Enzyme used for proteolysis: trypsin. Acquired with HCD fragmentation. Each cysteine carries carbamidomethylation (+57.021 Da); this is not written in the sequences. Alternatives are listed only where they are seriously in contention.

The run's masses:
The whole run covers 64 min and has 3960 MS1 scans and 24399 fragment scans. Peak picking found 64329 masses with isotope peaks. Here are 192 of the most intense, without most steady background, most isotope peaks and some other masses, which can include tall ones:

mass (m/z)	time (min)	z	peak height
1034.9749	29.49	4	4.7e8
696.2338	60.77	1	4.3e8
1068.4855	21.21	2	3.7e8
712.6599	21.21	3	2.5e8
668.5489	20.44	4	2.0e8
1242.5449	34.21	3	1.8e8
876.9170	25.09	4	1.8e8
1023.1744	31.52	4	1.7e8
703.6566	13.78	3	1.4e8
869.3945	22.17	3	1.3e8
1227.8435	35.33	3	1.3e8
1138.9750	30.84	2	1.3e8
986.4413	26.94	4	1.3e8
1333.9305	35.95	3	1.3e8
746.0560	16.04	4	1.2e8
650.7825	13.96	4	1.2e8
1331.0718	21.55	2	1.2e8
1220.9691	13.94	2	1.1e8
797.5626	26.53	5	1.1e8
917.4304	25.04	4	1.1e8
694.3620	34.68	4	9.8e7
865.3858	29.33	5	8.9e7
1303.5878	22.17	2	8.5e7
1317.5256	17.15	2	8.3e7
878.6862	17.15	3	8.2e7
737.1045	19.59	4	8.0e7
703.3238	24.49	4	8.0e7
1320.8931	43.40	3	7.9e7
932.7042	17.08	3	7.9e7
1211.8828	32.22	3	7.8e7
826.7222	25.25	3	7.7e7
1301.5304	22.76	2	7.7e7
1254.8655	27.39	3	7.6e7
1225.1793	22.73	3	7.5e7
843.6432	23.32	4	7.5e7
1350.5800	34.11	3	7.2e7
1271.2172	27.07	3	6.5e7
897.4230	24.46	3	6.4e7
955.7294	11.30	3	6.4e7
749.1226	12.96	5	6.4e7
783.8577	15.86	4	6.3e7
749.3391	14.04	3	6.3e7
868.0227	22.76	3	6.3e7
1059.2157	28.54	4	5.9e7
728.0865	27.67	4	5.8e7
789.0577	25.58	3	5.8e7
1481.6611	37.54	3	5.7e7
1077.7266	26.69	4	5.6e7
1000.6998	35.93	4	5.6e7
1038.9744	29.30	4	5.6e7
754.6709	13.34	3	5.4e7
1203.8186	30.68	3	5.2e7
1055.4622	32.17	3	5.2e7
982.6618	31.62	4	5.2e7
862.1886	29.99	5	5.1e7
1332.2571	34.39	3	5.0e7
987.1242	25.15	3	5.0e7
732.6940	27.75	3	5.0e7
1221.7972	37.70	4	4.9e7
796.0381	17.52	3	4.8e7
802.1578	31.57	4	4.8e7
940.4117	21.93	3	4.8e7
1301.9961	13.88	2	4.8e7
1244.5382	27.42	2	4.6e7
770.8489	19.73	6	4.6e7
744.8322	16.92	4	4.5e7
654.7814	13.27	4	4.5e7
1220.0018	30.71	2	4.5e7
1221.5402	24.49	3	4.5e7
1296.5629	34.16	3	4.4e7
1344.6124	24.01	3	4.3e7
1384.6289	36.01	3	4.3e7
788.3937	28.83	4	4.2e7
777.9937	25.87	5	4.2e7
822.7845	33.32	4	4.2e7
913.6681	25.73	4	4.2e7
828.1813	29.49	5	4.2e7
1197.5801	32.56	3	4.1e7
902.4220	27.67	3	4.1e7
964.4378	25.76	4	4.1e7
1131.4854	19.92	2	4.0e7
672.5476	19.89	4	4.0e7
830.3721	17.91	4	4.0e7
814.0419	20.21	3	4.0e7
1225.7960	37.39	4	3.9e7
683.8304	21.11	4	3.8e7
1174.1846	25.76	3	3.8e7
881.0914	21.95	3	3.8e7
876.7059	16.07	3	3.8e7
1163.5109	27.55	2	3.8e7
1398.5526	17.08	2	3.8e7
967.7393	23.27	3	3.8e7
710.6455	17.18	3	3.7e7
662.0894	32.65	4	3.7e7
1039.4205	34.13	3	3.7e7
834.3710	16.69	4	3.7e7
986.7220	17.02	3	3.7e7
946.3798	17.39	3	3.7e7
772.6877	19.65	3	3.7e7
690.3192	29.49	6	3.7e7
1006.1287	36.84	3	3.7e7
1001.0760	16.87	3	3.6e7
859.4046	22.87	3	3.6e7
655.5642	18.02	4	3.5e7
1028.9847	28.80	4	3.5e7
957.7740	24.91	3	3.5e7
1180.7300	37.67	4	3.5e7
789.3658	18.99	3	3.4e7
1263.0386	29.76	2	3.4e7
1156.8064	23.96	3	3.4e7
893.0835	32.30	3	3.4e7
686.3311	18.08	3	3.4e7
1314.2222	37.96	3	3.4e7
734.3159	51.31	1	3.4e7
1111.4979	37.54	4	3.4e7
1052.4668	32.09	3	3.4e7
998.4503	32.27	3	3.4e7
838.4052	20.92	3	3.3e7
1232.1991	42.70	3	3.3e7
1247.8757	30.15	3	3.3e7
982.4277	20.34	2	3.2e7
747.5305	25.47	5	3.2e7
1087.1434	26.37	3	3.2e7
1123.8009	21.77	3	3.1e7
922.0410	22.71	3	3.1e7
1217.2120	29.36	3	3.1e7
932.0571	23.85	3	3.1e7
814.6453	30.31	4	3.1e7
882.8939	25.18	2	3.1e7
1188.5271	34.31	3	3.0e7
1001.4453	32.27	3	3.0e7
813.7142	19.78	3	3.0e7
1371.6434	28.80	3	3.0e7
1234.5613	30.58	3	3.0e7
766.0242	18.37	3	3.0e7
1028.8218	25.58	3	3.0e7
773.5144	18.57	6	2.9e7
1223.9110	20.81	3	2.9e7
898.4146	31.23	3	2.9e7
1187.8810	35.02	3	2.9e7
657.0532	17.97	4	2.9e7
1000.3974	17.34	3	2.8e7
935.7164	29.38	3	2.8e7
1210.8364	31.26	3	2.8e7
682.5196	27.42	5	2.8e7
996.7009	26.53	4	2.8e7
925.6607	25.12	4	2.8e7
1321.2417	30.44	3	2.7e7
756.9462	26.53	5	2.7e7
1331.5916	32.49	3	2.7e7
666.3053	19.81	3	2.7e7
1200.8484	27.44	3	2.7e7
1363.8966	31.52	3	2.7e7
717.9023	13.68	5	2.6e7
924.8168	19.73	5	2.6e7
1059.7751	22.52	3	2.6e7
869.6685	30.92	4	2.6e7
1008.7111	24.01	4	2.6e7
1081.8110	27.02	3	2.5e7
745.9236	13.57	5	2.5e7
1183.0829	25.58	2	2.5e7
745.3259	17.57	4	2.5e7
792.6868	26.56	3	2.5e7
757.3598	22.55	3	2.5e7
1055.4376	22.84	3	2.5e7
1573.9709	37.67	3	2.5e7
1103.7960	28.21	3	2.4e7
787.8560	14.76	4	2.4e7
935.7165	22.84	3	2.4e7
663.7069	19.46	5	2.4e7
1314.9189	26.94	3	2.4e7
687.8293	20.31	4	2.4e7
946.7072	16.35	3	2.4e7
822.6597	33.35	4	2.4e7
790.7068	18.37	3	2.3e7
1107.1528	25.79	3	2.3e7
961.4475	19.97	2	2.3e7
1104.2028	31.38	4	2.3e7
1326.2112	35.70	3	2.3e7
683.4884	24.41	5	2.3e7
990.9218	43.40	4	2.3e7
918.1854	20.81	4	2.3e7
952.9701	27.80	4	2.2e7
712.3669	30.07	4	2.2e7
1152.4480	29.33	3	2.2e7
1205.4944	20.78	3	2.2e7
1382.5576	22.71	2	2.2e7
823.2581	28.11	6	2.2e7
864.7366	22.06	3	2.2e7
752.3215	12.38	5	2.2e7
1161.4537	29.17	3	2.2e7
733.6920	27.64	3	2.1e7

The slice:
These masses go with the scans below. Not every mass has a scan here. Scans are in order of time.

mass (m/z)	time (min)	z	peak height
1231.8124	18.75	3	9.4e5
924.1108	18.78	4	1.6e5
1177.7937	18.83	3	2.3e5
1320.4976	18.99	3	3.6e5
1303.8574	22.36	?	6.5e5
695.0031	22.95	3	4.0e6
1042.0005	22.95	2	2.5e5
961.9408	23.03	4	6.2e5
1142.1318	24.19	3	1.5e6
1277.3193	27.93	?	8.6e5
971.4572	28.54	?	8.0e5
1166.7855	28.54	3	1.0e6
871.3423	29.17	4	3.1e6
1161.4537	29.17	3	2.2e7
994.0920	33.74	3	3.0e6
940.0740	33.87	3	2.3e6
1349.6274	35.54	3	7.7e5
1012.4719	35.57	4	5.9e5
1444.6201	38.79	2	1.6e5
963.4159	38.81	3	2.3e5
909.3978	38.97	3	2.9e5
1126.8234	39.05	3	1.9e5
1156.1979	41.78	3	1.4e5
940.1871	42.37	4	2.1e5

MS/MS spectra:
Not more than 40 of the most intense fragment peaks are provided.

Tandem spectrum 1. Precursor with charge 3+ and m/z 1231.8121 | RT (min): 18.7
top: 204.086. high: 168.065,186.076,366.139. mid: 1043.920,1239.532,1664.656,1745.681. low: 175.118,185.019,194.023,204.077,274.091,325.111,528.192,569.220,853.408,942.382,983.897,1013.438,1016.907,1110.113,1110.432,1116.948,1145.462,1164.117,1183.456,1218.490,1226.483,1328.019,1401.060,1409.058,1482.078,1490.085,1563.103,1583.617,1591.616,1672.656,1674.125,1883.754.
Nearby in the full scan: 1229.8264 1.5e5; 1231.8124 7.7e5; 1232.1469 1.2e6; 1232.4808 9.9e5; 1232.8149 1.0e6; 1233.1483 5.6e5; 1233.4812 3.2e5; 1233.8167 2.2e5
Peak annotations:
oxonium HexNAc	204.086
oxonium HexHexNAc	366.139
oxonium HexNAc-2H2O	168.065
oxonium HexNAc-H2O	186.076
y10+	1239.532
Y1++	1043.920
y7+	853.408
Y2++	1145.462
Y0++	942.382
y8+	1013.438
Y2+Fuc++	1218.490
Y1+Fuc++	1116.948
Y0+	1883.754
oxonium Hex2HexNAc	528.192
y1+	175.118
Y3++	1226.483
First choice: GPN(+1809.67)CSEPECPGNCHLR (fairly high, 90%)

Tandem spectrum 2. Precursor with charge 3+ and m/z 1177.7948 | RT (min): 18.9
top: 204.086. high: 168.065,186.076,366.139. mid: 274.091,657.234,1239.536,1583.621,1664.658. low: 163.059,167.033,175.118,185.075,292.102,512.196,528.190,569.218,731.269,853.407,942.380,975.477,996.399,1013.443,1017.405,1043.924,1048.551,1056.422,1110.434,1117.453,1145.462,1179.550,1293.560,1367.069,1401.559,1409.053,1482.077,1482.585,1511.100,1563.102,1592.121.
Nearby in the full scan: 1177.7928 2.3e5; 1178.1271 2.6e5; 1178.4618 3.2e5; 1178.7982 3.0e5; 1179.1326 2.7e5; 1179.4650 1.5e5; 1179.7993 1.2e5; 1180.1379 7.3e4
Peak annotations:
oxonium HexNAc	204.086
oxonium HexNAc-2H2O	168.065
oxonium HexHexNAc	366.139
oxonium HexNAc-H2O	186.076
y10+	1239.536
Y1++	1043.924
y7+	853.407
Y2++	1145.462
Y0++	942.380
oxonium Hex2HexNAc	528.190
y8+	1013.443
oxonium HexHexNAcFuc	512.196
y8-NH3+	996.399
y1+	175.118
First choice: GPNCSEPECPGNCHLR carrying about 1648 Da of N-glycan of unsettled composition (fairly high, 90%)

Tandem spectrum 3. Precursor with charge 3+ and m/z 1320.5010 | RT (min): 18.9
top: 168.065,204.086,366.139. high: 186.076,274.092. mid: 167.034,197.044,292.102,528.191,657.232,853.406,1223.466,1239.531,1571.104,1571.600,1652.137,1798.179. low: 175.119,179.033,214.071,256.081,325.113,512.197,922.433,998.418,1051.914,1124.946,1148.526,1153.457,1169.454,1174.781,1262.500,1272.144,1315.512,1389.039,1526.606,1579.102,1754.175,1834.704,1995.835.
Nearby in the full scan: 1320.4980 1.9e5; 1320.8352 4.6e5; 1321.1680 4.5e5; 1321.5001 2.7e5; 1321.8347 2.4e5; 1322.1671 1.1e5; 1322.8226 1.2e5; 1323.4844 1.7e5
Peak annotations: none made
First choice: no confident match

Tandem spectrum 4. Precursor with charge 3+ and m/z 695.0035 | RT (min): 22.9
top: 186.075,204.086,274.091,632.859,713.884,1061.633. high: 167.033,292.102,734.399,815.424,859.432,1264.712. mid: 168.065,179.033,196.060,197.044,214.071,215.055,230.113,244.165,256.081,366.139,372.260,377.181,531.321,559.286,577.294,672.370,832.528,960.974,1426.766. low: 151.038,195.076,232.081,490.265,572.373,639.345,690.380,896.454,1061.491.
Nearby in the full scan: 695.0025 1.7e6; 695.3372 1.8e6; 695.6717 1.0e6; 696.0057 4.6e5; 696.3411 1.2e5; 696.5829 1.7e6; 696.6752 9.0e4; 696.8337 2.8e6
Peak annotations:
oxonium NeuAc-H2O	274.091
oxonium HexNAc	204.086
Y0+	1061.633
oxonium HexNAc-H2O	186.075
Y1++	632.859
Y1+	1264.712
oxonium NeuAc	292.102
b2+	230.113
oxonium HexNAc-2H2O	168.065
b3+	377.181
Y0++	531.321
oxonium HexHexNAc	366.139
b5-H2O+	559.286
y2+	244.165
y7+	832.528
b5+	577.294
b6-H2O+	672.370
y3+	372.260
b4+	490.265
b6+	690.380
y5+	572.373
First choice: TQFISLKPK + O-linked sugar of composition HexNAc2Hex2NeuAc1 (+1021.360 Da) (site open) (fairly high, 90%)

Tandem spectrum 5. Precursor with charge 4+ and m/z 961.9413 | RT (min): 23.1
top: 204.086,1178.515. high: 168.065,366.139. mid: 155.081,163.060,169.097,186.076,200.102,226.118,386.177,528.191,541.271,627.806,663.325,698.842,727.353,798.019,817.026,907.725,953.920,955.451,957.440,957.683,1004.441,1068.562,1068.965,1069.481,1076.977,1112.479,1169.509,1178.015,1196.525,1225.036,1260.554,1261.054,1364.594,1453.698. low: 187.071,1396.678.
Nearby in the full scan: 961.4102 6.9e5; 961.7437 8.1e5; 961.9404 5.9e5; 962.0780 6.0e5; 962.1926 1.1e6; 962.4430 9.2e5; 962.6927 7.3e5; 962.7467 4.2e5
Peak annotations:
y23++	1196.525
y24++	1225.036
y18++	953.920
y23+++	798.019
y25++ iso1	1261.054
b11+	955.451
y19++	1004.441
y20++	1068.965
y21++	1112.479
b7+	541.271
y24+++	817.026
b17+	1453.698
y25++	1260.554
internal AGP	226.118
prec-NH3++++	957.683
prec-H2O++++	957.440
y12+	1364.594
internal AAG	200.102
b16+	1396.678
First choice: AAAGAQASQAQLGEAAGPASETPAGTESPHSSASPCQEHK (fairly high, 90%)

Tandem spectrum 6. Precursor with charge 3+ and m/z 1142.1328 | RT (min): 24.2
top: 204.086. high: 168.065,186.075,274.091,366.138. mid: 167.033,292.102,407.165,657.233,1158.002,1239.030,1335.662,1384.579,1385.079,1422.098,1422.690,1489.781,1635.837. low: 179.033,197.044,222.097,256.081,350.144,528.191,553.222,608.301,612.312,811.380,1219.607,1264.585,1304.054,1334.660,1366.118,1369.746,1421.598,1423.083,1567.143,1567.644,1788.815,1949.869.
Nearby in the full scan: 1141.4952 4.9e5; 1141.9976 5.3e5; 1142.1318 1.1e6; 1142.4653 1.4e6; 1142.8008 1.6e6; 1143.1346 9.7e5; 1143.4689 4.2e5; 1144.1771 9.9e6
Peak annotations: none made
First choice: unknown

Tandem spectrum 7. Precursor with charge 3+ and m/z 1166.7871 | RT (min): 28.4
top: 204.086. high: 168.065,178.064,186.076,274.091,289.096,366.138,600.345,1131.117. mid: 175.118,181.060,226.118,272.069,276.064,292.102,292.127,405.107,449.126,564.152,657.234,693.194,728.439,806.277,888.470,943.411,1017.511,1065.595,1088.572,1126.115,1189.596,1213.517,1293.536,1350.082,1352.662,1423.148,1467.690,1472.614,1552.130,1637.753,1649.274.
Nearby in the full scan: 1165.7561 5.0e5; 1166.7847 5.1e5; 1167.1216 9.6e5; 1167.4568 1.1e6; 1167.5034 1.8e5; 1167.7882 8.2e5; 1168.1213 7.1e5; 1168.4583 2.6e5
Peak annotations: none made
First choice: not identified

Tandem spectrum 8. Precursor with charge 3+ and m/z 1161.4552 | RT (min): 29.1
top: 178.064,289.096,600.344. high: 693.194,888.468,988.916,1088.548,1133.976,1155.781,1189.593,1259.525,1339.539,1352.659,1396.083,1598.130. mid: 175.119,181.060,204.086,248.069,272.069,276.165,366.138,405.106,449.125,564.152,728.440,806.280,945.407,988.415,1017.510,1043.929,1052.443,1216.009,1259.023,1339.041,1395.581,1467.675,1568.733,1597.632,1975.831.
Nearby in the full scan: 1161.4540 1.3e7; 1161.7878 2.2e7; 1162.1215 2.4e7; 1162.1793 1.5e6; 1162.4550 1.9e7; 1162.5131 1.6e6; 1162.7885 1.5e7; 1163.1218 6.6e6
Peak annotations:
y5+	600.344
b2+	289.096
y21++ iso1	1339.539
y20++ iso1	1259.525
y25++ iso1	1598.130
y18++	1133.976
y11+	1352.659
prec-NH3+++	1155.781
y22++ iso1	1396.083
b5+	693.194
y10+	1189.593
y7+	888.468
y16++ iso1	988.916
y9+	1088.548
internal CDE	405.106
y20++	1259.023
y21++	1339.041
b3+	449.125
y8+	1017.510
b4+	564.152
y16++	988.415
y25++	1597.632
b2-NH3+	272.069
y1+	175.119
y12+	1467.675
y22++	1395.581
y2+	276.165
y17++	1052.443
b6+	806.280
y6+	728.440
y16+	1975.831
y17-NH3++	1043.929
y13+	1568.733
internal CS	248.069
First choice: CQCDELCSYYQSCCTDYTAECKPQVTR (high, 99%)

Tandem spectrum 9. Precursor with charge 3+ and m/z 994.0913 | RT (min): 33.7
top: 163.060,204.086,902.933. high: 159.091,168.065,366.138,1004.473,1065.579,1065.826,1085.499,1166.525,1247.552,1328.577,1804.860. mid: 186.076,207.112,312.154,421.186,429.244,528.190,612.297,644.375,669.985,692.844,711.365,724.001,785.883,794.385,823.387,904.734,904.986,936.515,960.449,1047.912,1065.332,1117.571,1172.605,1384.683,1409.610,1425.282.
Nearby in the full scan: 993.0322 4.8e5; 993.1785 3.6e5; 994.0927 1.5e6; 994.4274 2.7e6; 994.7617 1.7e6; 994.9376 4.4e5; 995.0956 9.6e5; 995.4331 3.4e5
Peak annotations: none made
First choice: no peptide assigned

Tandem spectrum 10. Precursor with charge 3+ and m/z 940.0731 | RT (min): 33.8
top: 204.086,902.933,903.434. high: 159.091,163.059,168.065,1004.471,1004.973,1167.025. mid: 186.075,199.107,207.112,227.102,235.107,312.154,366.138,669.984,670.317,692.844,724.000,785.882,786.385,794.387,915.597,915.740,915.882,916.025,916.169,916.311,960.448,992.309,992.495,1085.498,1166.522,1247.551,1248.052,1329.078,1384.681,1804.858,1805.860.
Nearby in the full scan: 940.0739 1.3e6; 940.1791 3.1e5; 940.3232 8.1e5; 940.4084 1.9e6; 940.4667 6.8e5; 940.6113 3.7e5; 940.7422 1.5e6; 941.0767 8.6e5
Peak annotations: none made
First choice: none found

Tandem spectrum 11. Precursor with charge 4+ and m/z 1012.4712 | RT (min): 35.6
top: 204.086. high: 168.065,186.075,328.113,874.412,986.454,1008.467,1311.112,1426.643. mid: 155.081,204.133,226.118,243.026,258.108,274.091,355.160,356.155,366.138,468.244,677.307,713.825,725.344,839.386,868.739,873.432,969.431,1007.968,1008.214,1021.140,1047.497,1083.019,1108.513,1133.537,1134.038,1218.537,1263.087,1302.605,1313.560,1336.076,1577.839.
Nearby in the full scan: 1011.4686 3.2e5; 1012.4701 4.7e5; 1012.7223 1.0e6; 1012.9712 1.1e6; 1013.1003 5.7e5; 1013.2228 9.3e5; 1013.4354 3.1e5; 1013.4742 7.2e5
Peak annotations:
y25+++	874.412
y25++	1311.112
prec-NH3++++ iso1	1008.467
internal PDD	328.113
b12+	1426.643
b8+	986.454
b3+	355.160
prec-NH3++++	1008.214
y20++	1083.019
y29+++	1021.140
y19++	1047.497
b8-NH3+	969.431
internal PQ	226.118
y21++ iso1	1134.038
b6+	725.344
y8+	873.432
y25-NH3++	1302.605
y2+	204.133
b7+	839.386
b11+	1313.560
internal PQEI	468.244
internal PG	155.081
y6+	677.307
prec-H2O++++	1007.968
b2+	258.108
y11+	1218.537
y21++	1133.537
internal PGSN	356.155
First choice: QEPQEINFPDDLPGSNTAAPVQETLHGCQPVTQEDGK (fairly high, 90%)

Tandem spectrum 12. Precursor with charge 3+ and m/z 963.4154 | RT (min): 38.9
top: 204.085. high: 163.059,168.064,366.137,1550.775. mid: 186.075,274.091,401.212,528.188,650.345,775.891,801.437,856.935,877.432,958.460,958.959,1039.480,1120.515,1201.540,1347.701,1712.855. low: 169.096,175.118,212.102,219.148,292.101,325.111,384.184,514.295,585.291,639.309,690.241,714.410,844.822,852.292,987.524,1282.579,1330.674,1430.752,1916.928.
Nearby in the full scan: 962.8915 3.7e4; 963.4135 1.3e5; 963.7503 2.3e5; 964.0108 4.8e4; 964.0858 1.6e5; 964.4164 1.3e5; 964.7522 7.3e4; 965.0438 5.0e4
Peak annotations:
oxonium HexNAc	204.085
Y1+	1550.775
oxonium HexNAc-2H2O	168.064
oxonium HexHexNAc	366.137
Y1++	775.891
oxonium HexNAc-H2O	186.075
y3+	401.212
Y5++	1120.515
Y4++	1039.480
Y0+	1347.701
Y3++ iso1	958.959
Y2++	877.432
y7+	801.437
oxonium Hex2HexNAc	528.188
Y3++	958.460
y4+	514.295
Y2+++	585.291
y8+	987.524
a2+	219.148
y6+	714.410
y1+	175.118
y3-NH3+	384.184
Y3+++	639.309
First choice: FVNWSSLLPER, glycosylated (about 1541 Da of glycan, composition uncertain) (fairly high, 90%)

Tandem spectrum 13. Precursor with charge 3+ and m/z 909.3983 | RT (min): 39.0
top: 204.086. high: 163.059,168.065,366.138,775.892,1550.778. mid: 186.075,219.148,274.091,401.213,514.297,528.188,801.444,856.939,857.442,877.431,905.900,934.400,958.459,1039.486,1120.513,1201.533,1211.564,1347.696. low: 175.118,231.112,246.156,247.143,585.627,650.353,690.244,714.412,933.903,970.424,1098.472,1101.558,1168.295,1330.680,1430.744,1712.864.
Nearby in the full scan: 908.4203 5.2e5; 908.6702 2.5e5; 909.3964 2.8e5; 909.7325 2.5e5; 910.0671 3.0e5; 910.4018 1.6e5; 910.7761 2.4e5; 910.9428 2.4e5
Peak annotations:
oxonium HexNAc	204.086
Y1+	1550.778
Y1++	775.892
oxonium HexNAc-2H2O	168.065
oxonium HexHexNAc	366.138
oxonium HexNAc-H2O	186.075
y3+	401.213
Y3++	958.459
Y4++	1039.486
Y0+	1347.696
Y5++	1120.513
Y2++	877.431
y7+	801.444
oxonium Hex2HexNAc	528.188
y4+	514.297
a2+	219.148
y6+	714.412
y9+	1101.558
y1+	175.118
b2+	247.143
First choice: FVNWSSLLPER carrying about 1378 Da of N-glycan of unsettled composition (fairly high, 90%)

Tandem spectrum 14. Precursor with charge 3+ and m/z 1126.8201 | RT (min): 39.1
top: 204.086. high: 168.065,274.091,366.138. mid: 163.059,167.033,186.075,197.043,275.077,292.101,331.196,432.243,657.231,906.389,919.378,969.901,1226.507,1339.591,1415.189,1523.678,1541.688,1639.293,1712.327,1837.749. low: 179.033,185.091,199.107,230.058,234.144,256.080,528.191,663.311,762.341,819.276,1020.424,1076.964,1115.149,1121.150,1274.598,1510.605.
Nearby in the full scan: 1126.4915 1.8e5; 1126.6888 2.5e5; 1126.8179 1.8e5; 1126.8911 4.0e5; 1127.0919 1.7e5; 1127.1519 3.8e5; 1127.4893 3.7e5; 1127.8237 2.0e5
Peak annotations:
y3+	331.196
y16++	919.378
y16+	1837.749
b11+	1226.507
y17++	969.901
y4+	432.243
b12+	1339.591
b14+	1541.688
b2+	275.077
b14-H2O+	1523.678
y8+	906.389
y18++	1020.424
y13+	1510.605
y6+	663.311
y19++	1076.964
y2+	234.144
First choice: CNPGFSSFSEIITTPTETCDDINECATPSK (fairly high, 90%)

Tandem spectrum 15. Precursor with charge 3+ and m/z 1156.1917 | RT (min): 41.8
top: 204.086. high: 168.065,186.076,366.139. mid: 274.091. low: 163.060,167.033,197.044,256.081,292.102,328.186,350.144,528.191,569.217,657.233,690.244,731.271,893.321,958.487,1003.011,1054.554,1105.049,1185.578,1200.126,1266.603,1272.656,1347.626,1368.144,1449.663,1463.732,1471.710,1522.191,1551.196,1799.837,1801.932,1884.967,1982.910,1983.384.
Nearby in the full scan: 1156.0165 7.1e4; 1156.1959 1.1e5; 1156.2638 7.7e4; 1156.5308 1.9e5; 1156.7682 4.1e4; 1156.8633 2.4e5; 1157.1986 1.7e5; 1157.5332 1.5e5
Peak annotations: none made
First choice: no peptide assigned

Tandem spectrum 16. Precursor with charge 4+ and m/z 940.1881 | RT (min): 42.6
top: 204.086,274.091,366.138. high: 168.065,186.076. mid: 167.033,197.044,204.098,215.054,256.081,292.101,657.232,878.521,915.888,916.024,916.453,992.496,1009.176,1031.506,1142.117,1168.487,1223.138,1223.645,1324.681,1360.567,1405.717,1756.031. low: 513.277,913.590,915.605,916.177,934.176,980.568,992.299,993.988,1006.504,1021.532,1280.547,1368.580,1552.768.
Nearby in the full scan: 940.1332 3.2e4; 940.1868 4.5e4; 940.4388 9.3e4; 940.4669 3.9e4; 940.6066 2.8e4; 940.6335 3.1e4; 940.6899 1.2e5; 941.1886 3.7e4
Peak annotations: none made
First choice: unknown

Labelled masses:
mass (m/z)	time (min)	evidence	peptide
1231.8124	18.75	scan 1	GPN(+1809.67)CSEPECPGNCHLR
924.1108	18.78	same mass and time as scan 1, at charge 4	GPN(+1809.67)CSEPECPGNCHLR
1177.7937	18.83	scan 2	GPNCSEPECPGNCHLR with an N-glycan of about 1648 Da, composition not settled
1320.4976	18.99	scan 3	unlabelled
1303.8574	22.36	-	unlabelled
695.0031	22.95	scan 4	TQFISLKPK, carrying O-linked sugar of composition HexNAc2Hex2NeuAc1 (+1021.360 Da) at an undetermined site
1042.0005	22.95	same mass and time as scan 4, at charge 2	TQFISLKPK with O-linked sugar of composition HexNAc2Hex2NeuAc1 (+1021.360 Da) (unlocalised)
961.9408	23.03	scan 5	AAAGAQASQAQLGEAAGPASETPAGTESPHSSASPCQEHK
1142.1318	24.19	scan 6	unlabelled
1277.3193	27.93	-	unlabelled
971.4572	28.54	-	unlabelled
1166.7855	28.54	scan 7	unlabelled
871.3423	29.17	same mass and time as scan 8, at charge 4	CQCDELCSYYQSCCTDYTAECKPQVTR
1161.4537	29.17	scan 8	CQCDELCSYYQSCCTDYTAECKPQVTR
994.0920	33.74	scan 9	unlabelled
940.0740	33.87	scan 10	unlabelled
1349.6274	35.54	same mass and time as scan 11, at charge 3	QEPQEINFPDDLPGSNTAAPVQETLHGCQPVTQEDGK
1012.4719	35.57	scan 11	QEPQEINFPDDLPGSNTAAPVQETLHGCQPVTQEDGK
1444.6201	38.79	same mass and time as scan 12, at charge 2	FVNWSSLLPER, glycosylated (about 1541 Da of glycan, composition uncertain)
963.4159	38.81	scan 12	FVNWSSLLPER with an N-glycan of about 1541 Da, composition not settled
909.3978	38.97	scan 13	FVNWSSLLPER with an N-glycan of about 1378 Da, composition not settled
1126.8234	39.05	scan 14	CNPGFSSFSEIITTPTETCDDINECATPSK
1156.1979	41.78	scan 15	unlabelled
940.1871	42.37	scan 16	unlabelled